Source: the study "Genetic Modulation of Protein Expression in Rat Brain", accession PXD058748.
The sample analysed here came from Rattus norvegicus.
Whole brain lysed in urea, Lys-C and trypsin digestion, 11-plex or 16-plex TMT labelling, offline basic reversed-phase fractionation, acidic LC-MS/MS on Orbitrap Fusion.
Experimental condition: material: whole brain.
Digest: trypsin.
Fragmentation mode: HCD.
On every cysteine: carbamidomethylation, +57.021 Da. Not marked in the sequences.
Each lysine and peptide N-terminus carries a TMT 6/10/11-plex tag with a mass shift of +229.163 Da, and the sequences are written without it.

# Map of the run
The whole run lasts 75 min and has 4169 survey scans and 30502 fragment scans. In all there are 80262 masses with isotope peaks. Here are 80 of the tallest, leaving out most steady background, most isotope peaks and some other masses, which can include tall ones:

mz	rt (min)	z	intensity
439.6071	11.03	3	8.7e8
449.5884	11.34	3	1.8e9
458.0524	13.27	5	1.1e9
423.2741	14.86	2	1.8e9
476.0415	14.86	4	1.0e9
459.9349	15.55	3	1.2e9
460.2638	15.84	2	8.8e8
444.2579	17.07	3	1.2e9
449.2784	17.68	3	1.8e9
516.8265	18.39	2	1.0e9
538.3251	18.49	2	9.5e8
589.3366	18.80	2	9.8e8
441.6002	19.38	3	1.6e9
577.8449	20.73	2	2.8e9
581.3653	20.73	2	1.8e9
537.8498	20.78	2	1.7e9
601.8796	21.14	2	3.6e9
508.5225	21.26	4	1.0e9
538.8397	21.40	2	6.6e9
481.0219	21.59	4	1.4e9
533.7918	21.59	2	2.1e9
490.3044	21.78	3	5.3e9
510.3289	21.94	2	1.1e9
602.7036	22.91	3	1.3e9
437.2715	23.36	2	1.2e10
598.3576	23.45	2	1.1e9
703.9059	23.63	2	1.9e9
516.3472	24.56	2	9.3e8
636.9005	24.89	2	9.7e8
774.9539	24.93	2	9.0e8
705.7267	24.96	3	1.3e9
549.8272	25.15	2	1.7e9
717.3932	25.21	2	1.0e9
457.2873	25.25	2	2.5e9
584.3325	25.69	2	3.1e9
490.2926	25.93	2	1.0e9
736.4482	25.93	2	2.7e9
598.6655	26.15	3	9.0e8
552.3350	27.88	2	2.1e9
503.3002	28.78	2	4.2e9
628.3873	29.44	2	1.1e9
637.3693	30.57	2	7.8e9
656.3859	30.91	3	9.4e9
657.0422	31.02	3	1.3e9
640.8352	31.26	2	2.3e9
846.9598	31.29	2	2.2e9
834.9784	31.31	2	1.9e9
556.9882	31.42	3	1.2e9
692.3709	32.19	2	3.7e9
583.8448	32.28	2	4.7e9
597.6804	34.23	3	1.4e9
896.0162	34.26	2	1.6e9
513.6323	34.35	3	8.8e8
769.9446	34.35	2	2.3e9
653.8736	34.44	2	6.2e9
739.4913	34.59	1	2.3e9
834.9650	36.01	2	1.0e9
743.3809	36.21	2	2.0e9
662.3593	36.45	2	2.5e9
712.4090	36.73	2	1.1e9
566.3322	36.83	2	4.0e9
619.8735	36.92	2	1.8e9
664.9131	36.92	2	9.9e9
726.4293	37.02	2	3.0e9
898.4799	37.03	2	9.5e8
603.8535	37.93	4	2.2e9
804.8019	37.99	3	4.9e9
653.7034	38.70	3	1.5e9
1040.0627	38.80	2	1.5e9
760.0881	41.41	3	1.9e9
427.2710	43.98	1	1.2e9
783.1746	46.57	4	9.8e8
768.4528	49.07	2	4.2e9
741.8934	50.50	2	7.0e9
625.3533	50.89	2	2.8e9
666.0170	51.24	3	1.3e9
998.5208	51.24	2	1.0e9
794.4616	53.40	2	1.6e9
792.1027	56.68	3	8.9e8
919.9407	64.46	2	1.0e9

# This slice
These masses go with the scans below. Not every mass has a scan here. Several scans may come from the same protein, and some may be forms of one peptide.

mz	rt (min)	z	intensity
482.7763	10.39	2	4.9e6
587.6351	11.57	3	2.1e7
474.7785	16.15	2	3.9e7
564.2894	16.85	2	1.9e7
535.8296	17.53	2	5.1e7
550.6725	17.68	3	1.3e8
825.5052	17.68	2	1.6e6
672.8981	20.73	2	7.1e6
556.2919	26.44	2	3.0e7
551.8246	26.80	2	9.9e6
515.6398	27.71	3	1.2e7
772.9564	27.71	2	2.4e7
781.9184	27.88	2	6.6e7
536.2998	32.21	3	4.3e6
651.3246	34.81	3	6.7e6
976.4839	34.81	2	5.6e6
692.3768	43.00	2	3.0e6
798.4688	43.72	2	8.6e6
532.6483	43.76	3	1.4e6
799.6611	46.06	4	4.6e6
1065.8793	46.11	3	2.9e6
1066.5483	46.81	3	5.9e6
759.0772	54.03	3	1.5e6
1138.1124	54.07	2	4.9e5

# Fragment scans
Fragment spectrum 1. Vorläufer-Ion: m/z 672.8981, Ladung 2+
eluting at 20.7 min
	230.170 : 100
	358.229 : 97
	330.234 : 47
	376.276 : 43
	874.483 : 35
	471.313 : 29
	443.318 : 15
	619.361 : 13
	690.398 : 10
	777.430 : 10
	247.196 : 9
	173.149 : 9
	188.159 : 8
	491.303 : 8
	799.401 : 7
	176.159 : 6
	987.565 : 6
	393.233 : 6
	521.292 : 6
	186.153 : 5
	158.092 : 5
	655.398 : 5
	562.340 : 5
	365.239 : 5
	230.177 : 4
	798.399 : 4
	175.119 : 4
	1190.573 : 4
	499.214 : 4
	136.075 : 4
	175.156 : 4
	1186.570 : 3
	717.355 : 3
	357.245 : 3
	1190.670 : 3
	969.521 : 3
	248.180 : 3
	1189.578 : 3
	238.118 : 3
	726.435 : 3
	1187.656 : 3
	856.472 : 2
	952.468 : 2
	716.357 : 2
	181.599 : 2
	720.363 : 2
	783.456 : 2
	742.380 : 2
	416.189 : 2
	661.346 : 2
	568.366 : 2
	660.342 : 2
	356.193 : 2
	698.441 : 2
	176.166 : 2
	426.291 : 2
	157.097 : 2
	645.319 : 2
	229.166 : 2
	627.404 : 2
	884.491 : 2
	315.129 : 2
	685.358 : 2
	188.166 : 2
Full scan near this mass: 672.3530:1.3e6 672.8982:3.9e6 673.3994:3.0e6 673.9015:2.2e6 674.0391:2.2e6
Candidate: QLPSAGADK [confident, 99%]
From: Alpha-endosulfine (Ensa, P60841)
Ions assigned: whole tag 230.170 | b1 358.229 | a1 330.234 | y1 376.276 | y7 874.483 | b2 471.313 | a2 443.318 | y4 619.361 | y5 690.398 | y6 777.430 | y2 491.303 | y8 987.565 | b4 655.398 | y3 562.340 | PSAGAD internal 499.214 | b8 969.521 | b5 726.435 | y7-H2O 856.472 | b6 783.456 | b3 568.366 | a5 698.441 | a4 627.404 | AGAD internal 315.129

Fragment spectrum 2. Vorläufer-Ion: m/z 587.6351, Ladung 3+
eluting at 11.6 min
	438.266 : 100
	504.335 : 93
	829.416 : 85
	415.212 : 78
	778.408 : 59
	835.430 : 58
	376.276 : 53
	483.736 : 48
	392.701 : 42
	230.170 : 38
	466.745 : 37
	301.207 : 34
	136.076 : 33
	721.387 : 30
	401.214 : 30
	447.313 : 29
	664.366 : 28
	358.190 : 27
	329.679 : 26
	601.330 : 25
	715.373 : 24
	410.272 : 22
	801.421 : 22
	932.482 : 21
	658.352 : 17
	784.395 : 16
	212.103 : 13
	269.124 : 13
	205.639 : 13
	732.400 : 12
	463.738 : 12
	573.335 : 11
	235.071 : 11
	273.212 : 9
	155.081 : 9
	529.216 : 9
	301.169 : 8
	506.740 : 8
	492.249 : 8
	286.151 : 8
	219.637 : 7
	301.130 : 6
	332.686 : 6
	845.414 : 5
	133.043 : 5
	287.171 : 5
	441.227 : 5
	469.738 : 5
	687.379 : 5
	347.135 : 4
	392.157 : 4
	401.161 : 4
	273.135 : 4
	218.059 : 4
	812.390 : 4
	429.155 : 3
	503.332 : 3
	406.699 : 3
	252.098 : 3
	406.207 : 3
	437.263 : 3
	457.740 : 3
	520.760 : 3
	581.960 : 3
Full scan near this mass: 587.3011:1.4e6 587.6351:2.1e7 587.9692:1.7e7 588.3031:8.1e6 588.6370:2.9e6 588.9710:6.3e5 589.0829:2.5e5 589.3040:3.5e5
Candidate: AHYGGNPGGGCGAK [confident, 99%]
From: Leucine-rich repeat-containing protein 4B (Lrrc4b, P0CC10)
Ions assigned: b2 438.266 | y3 504.335 | b6 829.416 | b6 2+ 415.212 | y6 778.408 | y7 835.430 | y1 376.276 | b8-NH3 2+ 483.736 | whole tag 230.170 | y8 2+ 466.745 | b1 301.207 | Imm-Y 136.076 | y5 721.387 | y2 447.313 | y4 664.366 | b5 2+ 358.190 | b4 2+ 329.679 | b3 601.330 | b5 715.373 | a2 410.272 | a6 801.421 | y8 932.482 | b4 658.352 | NP internal 212.103 | GNP internal 269.124 | b7 2+ 463.738 | a3 573.335 | a1 273.212 | PG internal 155.081 | b3 2+ 301.169 | b8 2+ 492.249 | b2 2+ 219.637 | HY internal 301.130 | y4 2+ 332.686 | Imm-C(cam) 133.043 | a5 687.379 | YGGN internal 392.157 | HY-CO internal 273.135 | GC internal 218.059 | b6-NH3 812.390 | PGGGC internal 429.155 | b6-NH3 2+ 406.699 | b6-H2O 2+ 406.207 | b9 2+ 520.760 | p-NH3 3+ 581.960

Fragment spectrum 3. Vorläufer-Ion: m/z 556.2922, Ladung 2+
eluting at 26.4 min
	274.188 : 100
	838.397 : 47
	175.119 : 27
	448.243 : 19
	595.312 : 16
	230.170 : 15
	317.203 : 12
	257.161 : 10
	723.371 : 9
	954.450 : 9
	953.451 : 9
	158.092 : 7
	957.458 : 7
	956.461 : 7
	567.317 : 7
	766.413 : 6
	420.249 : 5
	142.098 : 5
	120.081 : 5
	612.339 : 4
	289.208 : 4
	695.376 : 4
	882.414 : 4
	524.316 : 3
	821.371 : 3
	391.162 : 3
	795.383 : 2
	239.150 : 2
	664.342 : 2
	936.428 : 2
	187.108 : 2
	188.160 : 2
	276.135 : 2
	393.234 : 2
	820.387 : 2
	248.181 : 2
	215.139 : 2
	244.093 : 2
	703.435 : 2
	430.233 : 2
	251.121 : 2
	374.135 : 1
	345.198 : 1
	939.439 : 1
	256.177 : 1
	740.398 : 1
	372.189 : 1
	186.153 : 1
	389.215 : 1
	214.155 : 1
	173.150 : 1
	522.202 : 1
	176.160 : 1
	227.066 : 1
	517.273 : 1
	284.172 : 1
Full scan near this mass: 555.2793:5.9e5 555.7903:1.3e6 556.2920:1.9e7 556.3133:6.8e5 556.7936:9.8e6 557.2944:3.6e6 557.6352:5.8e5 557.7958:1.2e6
Candidate: SMFQDVR [confident, 99%]
From: Cytosolic purine 5'-nucleotidase (Nt5c2, D3ZMY7)
Ions assigned: y2 274.188 | b5 838.397 | y1 175.119 | b2 448.243 | b3 595.312 | whole tag 230.170 | b1 317.203 | y2-NH3 257.161 | b4 723.371 | y1-NH3 158.092 | a3 567.317 | a2 420.249 | Imm-F 120.081 | a1 289.208 | a4 695.376 | b5-NH3 821.371 | FQD internal 391.162 | y6 795.383 | y5 664.342 | FQ internal 276.135 | b5-H2O 820.387 | QD internal 244.093 | b2-H2O 430.233 | y2-H2O 256.177 | y3-NH3 372.189 | y3 389.215 | MFQD internal 522.202 | y4 517.273

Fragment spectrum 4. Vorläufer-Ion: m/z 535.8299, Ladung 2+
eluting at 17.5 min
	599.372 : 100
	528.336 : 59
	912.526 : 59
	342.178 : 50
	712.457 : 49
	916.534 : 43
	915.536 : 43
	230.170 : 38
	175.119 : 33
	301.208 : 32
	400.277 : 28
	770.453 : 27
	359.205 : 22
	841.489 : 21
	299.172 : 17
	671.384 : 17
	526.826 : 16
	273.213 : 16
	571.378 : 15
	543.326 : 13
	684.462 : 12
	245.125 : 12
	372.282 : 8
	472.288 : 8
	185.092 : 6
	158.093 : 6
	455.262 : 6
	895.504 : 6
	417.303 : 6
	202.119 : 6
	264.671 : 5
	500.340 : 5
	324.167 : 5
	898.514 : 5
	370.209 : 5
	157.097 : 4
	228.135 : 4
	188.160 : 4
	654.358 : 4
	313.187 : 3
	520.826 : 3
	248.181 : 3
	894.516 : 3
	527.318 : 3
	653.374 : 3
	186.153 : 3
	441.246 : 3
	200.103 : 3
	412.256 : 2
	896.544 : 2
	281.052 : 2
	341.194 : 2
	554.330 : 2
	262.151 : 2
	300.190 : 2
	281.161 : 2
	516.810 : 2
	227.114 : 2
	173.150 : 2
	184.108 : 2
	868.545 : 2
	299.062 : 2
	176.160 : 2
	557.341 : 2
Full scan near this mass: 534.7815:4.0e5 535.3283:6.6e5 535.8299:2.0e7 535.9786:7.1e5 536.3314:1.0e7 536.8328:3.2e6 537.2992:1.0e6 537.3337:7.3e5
Candidate: AVQALPSR [confident, 99%]
From: Syntaxin 16 (Stx16, D3Z9R7)
Ions assigned: b4 599.372 | b3 528.336 | y3-NH3 342.178 | b5 712.457 | whole tag 230.170 | y1 175.119 | b1 301.208 | b2 400.277 | y7 770.453 | y3 359.205 | VQA internal 299.172 | y6 671.384 | p-H2O 2+ 526.826 | a1 273.213 | a4 571.378 | y5 543.326 | a5 684.462 | y2-NH3 245.125 | a2 372.282 | y4 472.288 | PS internal 185.092 | y1-NH3 158.093 | y4-NH3 455.262 | a3 500.340 | PS-CO internal 157.097 | y4-NH3 2+ 228.135 | y6-NH3 654.358 | QAL internal 313.187 | p-NH3 2+ 527.318 | y6-H2O 653.374 | QA internal 200.103 | VQAL internal 412.256 | b7 896.544 | y3-H2O 341.194 | y2 262.151 | a7 868.545

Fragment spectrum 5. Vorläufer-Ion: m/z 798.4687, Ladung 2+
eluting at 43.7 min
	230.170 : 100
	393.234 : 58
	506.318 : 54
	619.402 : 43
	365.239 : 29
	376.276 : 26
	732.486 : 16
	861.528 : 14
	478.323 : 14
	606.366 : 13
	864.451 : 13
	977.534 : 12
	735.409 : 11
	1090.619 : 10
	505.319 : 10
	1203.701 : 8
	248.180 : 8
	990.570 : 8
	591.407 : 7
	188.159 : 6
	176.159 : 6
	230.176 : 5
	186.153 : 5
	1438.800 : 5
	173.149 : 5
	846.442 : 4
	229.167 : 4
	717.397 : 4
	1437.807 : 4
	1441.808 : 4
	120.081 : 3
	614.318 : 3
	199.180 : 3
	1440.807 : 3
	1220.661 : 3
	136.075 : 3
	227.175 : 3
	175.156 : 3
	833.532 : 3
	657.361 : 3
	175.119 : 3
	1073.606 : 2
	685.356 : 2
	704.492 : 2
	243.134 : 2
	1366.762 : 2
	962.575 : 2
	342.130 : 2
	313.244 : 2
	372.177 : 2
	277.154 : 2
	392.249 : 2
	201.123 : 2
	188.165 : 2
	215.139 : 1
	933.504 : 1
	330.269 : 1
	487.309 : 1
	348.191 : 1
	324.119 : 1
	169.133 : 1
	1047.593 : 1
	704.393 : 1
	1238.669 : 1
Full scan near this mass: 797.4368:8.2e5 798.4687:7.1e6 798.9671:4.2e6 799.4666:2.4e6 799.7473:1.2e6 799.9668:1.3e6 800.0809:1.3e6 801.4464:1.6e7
Candidate: YLLLEETEK [confident, 99%]
From: MTSS I-BAR domain containing 2 (Mtss2, D4A3S6)
Ions assigned: whole tag 230.170 | b1 393.234 | b2 506.318 | b3 619.402 | a1 365.239 | y1 376.276 | b4 732.486 | b5 861.528 | a2 478.323 | y3 606.366 | y5 864.451 | y6 977.534 | y4 735.409 | y7 1090.619 | y2 505.319 | y8 1203.701 | b6 990.570 | a3 591.407 | y5-H2O 846.442 | y4-H2O 717.397 | LL-CO internal 199.180 | b8 1220.661 | Imm-Y 136.075 | LL internal 227.175 | a5 833.532 | b7-H2O 1073.606 | a4 704.492 | LE internal 243.134 | a6 962.575 | LEE internal 372.177 | LE-CO internal 215.139 | y2-H2O 487.309

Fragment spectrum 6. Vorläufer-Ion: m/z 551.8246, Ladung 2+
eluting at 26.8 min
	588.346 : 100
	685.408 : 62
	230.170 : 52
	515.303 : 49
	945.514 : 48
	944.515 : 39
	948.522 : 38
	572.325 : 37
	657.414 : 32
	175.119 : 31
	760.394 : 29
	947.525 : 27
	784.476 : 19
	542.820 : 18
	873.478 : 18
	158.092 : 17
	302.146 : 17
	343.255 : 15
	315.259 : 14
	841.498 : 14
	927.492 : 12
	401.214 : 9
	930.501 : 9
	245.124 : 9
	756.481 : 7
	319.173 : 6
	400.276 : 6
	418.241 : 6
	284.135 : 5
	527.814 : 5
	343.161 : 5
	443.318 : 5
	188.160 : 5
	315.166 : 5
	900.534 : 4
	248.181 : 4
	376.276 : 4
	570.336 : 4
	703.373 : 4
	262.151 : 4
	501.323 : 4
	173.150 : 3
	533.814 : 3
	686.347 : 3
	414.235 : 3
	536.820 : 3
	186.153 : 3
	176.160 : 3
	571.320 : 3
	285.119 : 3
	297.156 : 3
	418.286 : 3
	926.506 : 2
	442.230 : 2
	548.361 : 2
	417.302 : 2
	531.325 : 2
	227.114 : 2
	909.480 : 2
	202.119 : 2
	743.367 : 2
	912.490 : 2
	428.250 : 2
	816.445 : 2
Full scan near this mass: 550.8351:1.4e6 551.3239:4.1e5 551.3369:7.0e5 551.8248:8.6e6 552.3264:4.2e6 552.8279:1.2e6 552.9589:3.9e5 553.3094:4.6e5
Candidate: LGDGLVGSR [confident, 99%]
From: Inter alpha-trypsin inhibitor, heavy chain 4 (Itih4, F7EYF5)
Ions assigned: y6 588.346 | b5 685.408 | whole tag 230.170 | b3 515.303 | b4 572.325 | a5 657.414 | y1 175.119 | y8 760.394 | b6 784.476 | p-H2O 2+ 542.820 | y1-NH3 158.092 | y3-NH3 302.146 | b1 343.255 | a1 315.259 | b7 841.498 | y4-NH3 401.214 | y2-NH3 245.124 | a6 756.481 | y3 319.173 | b2 400.276 | y4 418.241 | GDGL internal 343.161 | y6-H2O 570.336 | y7 703.373 | y2 262.151 | y7-NH3 686.347 | y6-NH3 571.320 | y5 531.325 | y8-NH3 743.367

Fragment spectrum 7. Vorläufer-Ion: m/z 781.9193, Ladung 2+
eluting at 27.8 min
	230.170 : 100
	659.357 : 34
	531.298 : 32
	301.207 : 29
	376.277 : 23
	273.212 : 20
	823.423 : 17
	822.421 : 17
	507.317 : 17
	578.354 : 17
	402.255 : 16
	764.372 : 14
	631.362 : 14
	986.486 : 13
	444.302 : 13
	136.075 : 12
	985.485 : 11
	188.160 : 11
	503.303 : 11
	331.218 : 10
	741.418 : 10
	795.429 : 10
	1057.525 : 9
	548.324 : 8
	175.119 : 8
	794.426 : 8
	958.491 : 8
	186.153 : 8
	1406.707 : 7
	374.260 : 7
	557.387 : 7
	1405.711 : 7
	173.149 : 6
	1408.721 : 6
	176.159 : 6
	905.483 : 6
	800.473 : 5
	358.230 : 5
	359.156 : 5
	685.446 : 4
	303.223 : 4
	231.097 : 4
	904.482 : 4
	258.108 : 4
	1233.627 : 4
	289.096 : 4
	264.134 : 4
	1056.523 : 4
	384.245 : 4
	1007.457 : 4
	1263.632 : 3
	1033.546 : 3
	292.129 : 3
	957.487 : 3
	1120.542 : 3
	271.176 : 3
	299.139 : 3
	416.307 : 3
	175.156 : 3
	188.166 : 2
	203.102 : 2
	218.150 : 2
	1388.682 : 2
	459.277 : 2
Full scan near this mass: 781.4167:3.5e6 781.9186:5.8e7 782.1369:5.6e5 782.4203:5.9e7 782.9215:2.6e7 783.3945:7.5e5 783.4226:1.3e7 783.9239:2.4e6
Candidate: ATEQYYAMK [confident, 99%]
From: cAMP-dependent protein kinase catalytic subunit beta (Prkacb, P68182)
Ions assigned: whole tag 230.170 | b4 659.357 | b3 531.298 | b1 301.207 | y1 376.277 | a1 273.212 | b5 isotope 823.423 | b5 822.421 | y2 507.317 | y3 578.354 | b2 402.255 | a4 631.362 | b6 isotope 986.486 | Imm-Y 136.075 | b6 985.485 | a3 503.303 | y4 741.418 | a5 794.426 | a2 374.260 | TEQ internal 359.156 | TE internal 231.097 | y5 904.482 | EQ internal 258.108 | QY-CO internal 264.134 | b7 1056.523 | b2-H2O 384.245 | QY internal 292.129 | a6 957.487 | TE-CO internal 203.102

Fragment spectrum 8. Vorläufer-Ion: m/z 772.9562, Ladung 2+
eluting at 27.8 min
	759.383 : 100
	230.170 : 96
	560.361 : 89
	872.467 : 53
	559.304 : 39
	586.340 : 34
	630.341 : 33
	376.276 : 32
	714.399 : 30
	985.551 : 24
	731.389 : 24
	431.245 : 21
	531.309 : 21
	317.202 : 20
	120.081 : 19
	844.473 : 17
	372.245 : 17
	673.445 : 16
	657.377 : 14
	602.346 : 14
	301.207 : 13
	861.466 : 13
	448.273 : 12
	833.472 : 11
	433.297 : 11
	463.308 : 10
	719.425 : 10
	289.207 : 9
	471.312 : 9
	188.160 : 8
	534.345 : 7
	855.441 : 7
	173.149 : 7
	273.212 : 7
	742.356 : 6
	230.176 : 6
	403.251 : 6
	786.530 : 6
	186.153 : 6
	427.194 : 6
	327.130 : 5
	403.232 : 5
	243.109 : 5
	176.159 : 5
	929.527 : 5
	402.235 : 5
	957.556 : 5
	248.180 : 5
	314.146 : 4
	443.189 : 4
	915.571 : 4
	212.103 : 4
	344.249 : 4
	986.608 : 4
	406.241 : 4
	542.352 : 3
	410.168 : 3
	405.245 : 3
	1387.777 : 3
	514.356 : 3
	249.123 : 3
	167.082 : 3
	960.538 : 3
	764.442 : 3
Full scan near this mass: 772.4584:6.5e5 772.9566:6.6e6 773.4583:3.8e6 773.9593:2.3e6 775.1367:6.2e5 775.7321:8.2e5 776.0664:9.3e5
Candidate: SNQAELLPSK [confident, 99%]
From: Inter alpha-trypsin inhibitor, heavy chain 4 (Itih4, F7EYF5)
Ions assigned: b5 759.383 | whole tag 230.170 | y3 560.361 | b6 872.467 | b3 559.304 | b4 630.341 | y1 376.276 | b7 985.551 | a5 731.389 | b2 431.245 | a3 531.309 | b1 317.202 | a6 844.473 | y4 673.445 | a4 602.346 | y2 463.308 | a1 289.207 | b6-NH3 855.441 | b5-NH3 742.356 | a2 403.251 | y5 786.530 | NQ internal 243.109 | a7 957.556 | NQA internal 314.146 | NQAE internal 443.189 | y6 915.571 | y7 986.608 | y3-H2O 542.352 | p-NH3 2+ 764.442

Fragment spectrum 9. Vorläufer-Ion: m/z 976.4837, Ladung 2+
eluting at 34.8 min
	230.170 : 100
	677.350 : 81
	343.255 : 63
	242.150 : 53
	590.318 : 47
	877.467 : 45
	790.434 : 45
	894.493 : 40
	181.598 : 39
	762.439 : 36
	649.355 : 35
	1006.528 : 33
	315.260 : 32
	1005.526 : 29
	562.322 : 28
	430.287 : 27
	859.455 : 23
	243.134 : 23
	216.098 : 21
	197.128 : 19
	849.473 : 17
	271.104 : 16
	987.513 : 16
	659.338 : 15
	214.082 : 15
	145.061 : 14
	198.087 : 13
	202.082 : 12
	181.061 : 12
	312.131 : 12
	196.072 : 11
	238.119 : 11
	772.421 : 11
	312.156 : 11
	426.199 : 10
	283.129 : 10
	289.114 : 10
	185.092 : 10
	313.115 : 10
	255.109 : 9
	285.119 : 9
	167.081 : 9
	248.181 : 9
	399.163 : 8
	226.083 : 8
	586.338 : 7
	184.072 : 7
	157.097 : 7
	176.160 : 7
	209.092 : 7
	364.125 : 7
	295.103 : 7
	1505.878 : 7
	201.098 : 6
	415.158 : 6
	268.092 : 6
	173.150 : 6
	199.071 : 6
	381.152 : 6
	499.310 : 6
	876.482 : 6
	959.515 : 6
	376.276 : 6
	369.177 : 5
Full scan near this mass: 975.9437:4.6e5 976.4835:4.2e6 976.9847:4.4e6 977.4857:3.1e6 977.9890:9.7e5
Candidate: ISCSLSQPSAGSSGGSQL [probable, 90%]
From: Syntaphilin (Snph, B5DF41)
Ions assigned: whole tag 230.170 | b4 677.350 | b1 343.255 | y2-H2O 242.150 | b3 590.318 | b6 877.467 | b5 790.434 | a5 762.439 | a4 649.355 | b7 isotope 1006.528 | a1 315.260 | b7 1005.526 | a3 562.322 | b2 430.287 | b6-H2O 859.455 | y2-NH3 243.134 | SAG internal 216.098 | a6 849.473 | b7-H2O 987.513 | b4-H2O 659.338 | SAG-H2O internal 198.087 | SGG internal 202.082 | b5-H2O 772.421 | GSSG internal 289.114 | SGG-H2O internal 184.072

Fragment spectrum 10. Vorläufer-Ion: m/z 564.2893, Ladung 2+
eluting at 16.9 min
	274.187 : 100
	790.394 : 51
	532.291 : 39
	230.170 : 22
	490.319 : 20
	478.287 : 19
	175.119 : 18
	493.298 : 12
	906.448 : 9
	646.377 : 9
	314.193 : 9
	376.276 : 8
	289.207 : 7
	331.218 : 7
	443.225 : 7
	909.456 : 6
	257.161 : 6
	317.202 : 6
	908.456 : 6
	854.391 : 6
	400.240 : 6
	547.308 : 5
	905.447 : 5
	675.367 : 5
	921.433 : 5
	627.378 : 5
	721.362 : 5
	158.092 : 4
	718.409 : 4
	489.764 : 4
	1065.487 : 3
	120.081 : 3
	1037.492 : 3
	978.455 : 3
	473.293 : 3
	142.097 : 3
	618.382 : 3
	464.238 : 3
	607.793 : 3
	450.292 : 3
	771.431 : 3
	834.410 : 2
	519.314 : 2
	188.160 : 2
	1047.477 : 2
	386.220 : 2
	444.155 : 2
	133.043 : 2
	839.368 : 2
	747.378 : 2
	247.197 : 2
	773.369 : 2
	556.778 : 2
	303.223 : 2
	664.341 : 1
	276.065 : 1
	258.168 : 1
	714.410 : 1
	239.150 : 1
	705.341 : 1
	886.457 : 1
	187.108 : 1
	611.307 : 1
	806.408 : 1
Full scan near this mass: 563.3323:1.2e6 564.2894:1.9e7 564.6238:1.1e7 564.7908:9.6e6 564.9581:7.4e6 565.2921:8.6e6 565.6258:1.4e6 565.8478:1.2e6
Compared with scan 3, the neutral mass is about 15.99 Da heavier. Recurring here: that scan's b1, y1, y2 and y5. Moved by the same mass: that scan's b2 to 464.238, b3 to 611.307, b5 to 854.391.
Candidate: SM[Oxidation]FQDVR [confident, 99%]
From: Cytosolic purine 5'-nucleotidase (Nt5c2, D3ZMY7)
Ions assigned: y2 274.187 | b5-CH4SO 790.394 | p-CH4SO 2+ 532.291 | whole tag 230.170 | y1 175.119 | a1 289.207 | y2-NH3 257.161 | b1 317.202 | b5 854.391 | b2-CH4SO 400.240 | b3-CH4SO 547.308 | b4-CH4SO 675.367 | y1-NH3 158.092 | Imm-F 120.081 | b2 464.238 | y6-CH4SO 747.378 | y5 664.341 | b3 611.307
Another precursor seems to contribute: TFPACDGSHNK, 3+, precursor 564.62. Ions: y1 376.276 | b2 478.287 | y2 490.319 | y3 627.378 | b4 646.377 | y4 714.410 | y5 771.431 | b5 806.408 | y6 886.457 | b6 921.433 | b7 978.455 | b8 1065.487

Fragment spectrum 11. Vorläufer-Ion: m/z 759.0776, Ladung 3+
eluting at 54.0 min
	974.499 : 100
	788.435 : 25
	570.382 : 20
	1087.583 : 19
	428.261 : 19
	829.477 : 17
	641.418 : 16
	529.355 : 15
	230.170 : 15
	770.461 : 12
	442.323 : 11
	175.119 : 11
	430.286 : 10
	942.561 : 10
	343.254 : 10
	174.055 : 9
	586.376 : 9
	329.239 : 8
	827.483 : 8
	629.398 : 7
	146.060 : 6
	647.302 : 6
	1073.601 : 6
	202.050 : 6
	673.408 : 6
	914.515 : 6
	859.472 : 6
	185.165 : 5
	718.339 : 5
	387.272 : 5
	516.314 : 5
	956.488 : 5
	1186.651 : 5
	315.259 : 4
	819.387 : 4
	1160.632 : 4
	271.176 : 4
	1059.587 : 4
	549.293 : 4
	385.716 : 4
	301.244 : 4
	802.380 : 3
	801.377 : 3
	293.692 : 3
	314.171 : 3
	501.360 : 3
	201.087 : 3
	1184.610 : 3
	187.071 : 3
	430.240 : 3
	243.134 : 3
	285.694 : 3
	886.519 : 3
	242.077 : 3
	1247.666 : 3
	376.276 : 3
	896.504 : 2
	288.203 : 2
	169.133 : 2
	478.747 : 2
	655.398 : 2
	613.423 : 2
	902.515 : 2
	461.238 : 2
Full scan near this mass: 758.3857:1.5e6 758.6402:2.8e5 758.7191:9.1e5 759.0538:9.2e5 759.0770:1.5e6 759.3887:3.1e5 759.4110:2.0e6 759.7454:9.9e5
Candidate: VIQAEGSNSSMLAEIEVLR [confident, 99%]
From: Leucine zipper protein 1 (Luzp1, Q9ESV1)
Ions assigned: b3 570.382 | y7 829.477 | b4 641.418 | whole tag 230.170 | b5 770.461 | b2 442.323 | y1 175.119 | y8 942.561 | b1 329.239 | b6 827.483 | y5 629.398 | y9 1073.601 | b7 914.515 | y3 387.272 | y4 516.314 | y10 1160.632 | y2-NH3 271.176 | a1 301.244 | LAE internal 314.171 | b10-H2O 1184.610 | a7 886.519 | y11 1247.666 | b7-H2O 896.504 | y2 288.203 | a4 613.423

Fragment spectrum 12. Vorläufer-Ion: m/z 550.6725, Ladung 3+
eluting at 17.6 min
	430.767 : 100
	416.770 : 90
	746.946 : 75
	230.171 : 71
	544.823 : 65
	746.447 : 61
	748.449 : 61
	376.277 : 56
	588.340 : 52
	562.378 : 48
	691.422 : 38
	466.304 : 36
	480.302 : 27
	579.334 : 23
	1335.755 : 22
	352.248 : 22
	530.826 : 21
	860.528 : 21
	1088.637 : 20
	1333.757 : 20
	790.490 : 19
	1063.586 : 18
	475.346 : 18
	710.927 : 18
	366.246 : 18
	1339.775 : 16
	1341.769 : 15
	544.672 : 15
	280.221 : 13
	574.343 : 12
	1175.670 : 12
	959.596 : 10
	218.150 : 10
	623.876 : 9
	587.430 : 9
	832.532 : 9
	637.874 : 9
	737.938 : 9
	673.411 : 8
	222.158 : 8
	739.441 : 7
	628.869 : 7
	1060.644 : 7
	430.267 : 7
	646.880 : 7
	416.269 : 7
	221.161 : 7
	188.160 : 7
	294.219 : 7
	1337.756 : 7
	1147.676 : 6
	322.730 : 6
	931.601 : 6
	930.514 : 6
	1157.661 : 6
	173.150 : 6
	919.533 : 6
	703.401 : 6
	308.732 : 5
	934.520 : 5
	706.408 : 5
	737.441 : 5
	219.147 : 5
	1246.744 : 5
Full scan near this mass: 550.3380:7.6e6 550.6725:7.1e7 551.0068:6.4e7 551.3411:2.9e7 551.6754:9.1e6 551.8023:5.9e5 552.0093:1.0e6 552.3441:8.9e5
Candidate: KGSEVESVK [confident, 99%]
From: cAMP-dependent protein kinase catalytic subunit beta (Prkacb, P68182)
Ions assigned: b4 2+ 430.767 | whole tag 230.171 | b6 2+ 544.823 | y1 376.277 | b7 2+ 588.340 | y3 562.378 | y4 691.422 | b5 2+ 480.302 | b7-H2O 2+ 579.334 | b4 860.528 | b6 1088.637 | y5 790.490 | y8 1063.586 | y2 475.346 | b3 2+ 366.246 | p-H2O 3+ 544.672 | b7 1175.670 | b5 959.596 | b1 587.430 | a4 832.532 | b8 2+ 637.874 | y4-H2O 673.411 | b8-H2O 2+ 628.869 | a6 1060.644 | b1 2+ 294.219 | a7 1147.676 | b2 2+ 322.730 | a5 931.601 | b7-H2O 1157.661 | y6 919.533

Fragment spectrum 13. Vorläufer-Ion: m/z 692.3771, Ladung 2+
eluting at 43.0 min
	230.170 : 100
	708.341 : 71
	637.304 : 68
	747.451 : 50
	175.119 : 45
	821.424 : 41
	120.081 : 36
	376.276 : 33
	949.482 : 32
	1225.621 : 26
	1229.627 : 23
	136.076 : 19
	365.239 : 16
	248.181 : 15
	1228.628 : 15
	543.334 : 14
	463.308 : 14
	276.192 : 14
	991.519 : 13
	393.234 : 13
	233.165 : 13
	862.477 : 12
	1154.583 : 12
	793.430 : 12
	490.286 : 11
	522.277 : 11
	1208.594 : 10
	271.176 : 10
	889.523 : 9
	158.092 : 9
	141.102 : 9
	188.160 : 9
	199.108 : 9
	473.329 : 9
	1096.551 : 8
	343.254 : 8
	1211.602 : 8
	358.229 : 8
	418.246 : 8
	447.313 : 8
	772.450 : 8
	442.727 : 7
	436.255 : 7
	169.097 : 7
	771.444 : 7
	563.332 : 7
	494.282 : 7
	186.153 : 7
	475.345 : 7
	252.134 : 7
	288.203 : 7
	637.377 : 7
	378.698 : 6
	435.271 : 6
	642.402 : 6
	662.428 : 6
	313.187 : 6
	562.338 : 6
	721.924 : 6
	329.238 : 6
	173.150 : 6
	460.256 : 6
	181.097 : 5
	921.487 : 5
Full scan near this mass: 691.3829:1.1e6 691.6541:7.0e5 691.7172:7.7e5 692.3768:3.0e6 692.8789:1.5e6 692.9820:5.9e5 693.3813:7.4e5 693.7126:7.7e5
Candidate: YEDAIQFIR [confident, 99%]
From: Protein tyrosine phosphatase type IVA 3 (Ptp4a3, A0A8I5Y855)
Ions assigned: whole tag 230.170 | b4 708.341 | b3 637.304 | y6 747.451 | y1 175.119 | b5 821.424 | Imm-F 120.081 | b6 949.482 | Imm-Y 136.076 | a1 365.239 | y8 991.519 | b1 393.234 | y7 862.477 | a5 793.430 | b2 522.277 | y2-NH3 271.176 | y1-NH3 158.092 | b7 1096.551 | y3-NH3 418.246 | y4 563.332 | a2 494.282 | y2 288.203 | y3 435.271 | AIQ internal 313.187 | AIQF internal 460.256 | a6 921.487

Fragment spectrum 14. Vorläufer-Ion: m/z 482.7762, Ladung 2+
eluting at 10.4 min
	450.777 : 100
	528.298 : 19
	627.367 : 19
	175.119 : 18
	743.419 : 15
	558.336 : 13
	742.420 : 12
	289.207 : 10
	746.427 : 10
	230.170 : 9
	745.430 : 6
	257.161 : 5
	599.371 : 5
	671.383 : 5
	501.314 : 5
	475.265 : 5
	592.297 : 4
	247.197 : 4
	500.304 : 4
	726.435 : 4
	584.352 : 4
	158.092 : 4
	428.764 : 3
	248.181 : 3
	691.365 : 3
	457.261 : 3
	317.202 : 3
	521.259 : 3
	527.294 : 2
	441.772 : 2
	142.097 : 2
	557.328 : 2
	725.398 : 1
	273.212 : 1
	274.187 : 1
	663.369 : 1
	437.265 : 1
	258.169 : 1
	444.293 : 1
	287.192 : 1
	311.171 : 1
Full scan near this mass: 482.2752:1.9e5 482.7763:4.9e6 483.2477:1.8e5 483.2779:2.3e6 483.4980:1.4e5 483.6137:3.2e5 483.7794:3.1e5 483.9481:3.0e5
Candidate: SM[Oxidation]GAVVR [confident, 99%]
From: proton-translocating NAD(P)(+) transhydrogenase (Nnt, A0A8I6A0P0)
Ions assigned: p-CH4SO 2+ 450.777 | b4-CH4SO 528.298 | b5-CH4SO 627.367 | y1 175.119 | a1 289.207 | whole tag 230.170 | y2-NH3 257.161 | y5 501.314 | b4 592.297 | b6-CH4SO 726.435 | y6-CH4SO 584.352 | y1-NH3 158.092 | b5 691.365 | b3-CH4SO 457.261 | b1 317.202 | b3 521.259 | y2 274.187 | a5 663.369 | y4 444.293

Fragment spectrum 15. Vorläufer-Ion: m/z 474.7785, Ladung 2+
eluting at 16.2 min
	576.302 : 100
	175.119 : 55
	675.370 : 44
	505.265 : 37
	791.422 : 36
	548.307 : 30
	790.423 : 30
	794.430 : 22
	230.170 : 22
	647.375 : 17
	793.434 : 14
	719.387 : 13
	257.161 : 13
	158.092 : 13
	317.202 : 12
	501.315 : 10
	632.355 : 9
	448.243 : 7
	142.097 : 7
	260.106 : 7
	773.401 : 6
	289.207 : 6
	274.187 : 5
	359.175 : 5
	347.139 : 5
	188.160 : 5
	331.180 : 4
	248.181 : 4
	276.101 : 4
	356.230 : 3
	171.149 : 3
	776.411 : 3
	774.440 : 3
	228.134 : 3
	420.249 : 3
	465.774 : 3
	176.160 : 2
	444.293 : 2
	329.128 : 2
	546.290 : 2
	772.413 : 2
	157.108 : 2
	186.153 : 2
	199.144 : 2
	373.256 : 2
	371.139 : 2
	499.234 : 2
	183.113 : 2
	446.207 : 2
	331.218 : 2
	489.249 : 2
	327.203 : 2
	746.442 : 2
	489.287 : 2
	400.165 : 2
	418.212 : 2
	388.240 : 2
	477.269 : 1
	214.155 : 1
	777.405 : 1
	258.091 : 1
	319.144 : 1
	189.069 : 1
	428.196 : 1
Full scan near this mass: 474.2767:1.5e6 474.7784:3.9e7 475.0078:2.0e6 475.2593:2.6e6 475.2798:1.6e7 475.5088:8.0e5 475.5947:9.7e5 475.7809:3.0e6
Relative to scan 14, this peptide measures about 16.00 Da lighter. Shared peaks include scan 14's b1, y1, y2, y4 and y5. Moved by the same mass: scan 14's b3 to 505.265, b4 to 576.302, b5 to 675.370.
Candidate: SMGAVVR [confident, 99%]
From: proton-translocating NAD(P)(+) transhydrogenase (Nnt, A0A8I6A0P0)
Ions assigned: b4 576.302 | y1 175.119 | b5 675.370 | b3 505.265 | a4 548.307 | whole tag 230.170 | a5 647.375 | y2-NH3 257.161 | y1-NH3 158.092 | b1 317.202 | y5 501.315 | y6 632.355 | b2 448.243 | MGA internal 260.106 | a1 289.207 | y2 274.187 | MGAV internal 359.175 | y3-NH3 356.230 | VV-CO internal 171.149 | b6 774.440 | GAV internal 228.134 | a2 420.249 | p-H2O 2+ 465.774 | y4 444.293 | y1-H2O 157.108 | VV internal 199.144 | y3 373.256 | GAVV internal 327.203 | a6 746.442 | a3 477.269 | MG internal 189.069

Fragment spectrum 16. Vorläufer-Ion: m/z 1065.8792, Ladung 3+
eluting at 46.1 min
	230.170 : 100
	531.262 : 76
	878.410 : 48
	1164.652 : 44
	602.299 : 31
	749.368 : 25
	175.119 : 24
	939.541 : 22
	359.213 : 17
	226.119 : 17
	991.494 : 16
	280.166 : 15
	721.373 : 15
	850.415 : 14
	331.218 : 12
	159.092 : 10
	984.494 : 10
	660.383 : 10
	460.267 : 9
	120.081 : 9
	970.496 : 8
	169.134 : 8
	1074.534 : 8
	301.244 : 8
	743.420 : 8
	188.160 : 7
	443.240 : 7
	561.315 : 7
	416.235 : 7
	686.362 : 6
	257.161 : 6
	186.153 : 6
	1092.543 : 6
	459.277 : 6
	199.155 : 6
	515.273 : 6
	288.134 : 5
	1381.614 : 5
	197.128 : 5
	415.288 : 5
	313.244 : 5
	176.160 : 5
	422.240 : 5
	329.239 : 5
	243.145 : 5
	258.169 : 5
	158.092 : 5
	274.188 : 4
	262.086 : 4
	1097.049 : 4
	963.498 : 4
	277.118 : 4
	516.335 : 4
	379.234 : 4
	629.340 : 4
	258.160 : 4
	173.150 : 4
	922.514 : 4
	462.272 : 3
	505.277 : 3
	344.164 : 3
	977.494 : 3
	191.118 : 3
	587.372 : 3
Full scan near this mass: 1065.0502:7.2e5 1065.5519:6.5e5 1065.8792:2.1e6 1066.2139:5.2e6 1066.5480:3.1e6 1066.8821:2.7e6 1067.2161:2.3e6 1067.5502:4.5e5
Candidate: EGDAFELTCEATGKPQPVM[Oxidation]VTWVR [confident, 99%]
From: Cell adhesion molecule 1 (Cadm1, Q6AYP5)
Ions assigned: whole tag 230.170 | b3 531.262 | b6 878.410 | y10-CH4SO 1164.652 | b4 602.299 | b5 749.368 | y1 175.119 | y8-CH4SO 939.541 | b1 359.213 | PQ internal 226.119 | b7 991.494 | a5 721.373 | a6 850.415 | a1 331.218 | Imm-W 159.092 | b14 2+ 984.494 | y5 660.383 | y3 460.267 | Imm-F 120.081 | PV-CO internal 169.134 | b8-H2O 1074.534 | y6-CH4SO 743.420 | y3-NH3 443.240 | y4 561.315 | b2 416.235 | y2-NH3 257.161 | b8 1092.543 | TW internal 288.134 | b10 1381.614 | PV internal 197.128 | GK internal 415.288 | PQPV internal 422.240 | y1-NH3 158.092 | y2 274.188 | TC internal 262.086 | b16 2+ 1097.049 | a7 963.498 | FE internal 277.118 | TGK internal 516.335 | PVM[Oxidation] internal 344.164 | ATGK internal 587.372

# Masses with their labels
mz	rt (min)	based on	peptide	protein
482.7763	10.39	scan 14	SM[Oxidation]GAVVR	Nnt
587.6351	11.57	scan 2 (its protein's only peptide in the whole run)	AHYGGNPGGGCGAK	Lrrc4b (rests on one peptide)
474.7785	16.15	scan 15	SMGAVVR	Nnt
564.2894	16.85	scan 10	SM[Oxidation]FQDVR	Nt5c2
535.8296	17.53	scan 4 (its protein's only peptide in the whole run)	AVQALPSR	Stx16 (rests on one peptide)
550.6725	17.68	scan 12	KGSEVESVK	Prkacb
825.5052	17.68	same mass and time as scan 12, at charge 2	KGSEVESVK	Prkacb
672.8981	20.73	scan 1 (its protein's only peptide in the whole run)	QLPSAGADK	Ensa (rests on one peptide)
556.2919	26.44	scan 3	SMFQDVR	Nt5c2
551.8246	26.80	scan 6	LGDGLVGSR	Itih4
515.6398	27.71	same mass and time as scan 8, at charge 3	SNQAELLPSK	Itih4
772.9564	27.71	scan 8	SNQAELLPSK	Itih4
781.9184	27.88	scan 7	ATEQYYAMK	Prkacb
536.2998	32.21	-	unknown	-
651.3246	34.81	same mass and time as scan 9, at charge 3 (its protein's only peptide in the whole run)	ISCSLSQPSAGSSGGSQL	Snph (rests on one peptide)
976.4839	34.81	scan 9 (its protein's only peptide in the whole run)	ISCSLSQPSAGSSGGSQL	Snph (rests on one peptide)
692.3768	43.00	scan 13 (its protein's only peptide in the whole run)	YEDAIQFIR	Ptp4a3 (rests on one peptide)
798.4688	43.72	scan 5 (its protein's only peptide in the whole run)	YLLLEETEK	Mtss2 (rests on one peptide)
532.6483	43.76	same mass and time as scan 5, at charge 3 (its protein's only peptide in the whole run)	YLLLEETEK	Mtss2 (rests on one peptide)
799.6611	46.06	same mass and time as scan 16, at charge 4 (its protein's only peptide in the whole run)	EGDAFELTCEATGKPQPVM[Oxidation]VTWVR	Cadm1 (rests on one peptide)
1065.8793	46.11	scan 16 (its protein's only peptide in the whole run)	EGDAFELTCEATGKPQPVM[Oxidation]VTWVR	Cadm1 (rests on one peptide)
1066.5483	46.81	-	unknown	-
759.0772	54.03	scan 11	VIQAEGSNSSMLAEIEVLR	Luzp1
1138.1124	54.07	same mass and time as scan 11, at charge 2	VIQAEGSNSSMLAEIEVLR	Luzp1

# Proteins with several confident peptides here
- Scans 6 and 8: 2 peptides of Inter alpha-trypsin inhibitor, heavy chain 4 (Itih4, F7EYF5). These scans cover residues 366-375 and 651-659 of its 933 residues.
- Scans 7 and 12: 2 peptides of cAMP-dependent protein kinase catalytic subunit beta (Prkacb, P68182). These scans cover residues 9-17 and 65-73 of its 351 residues.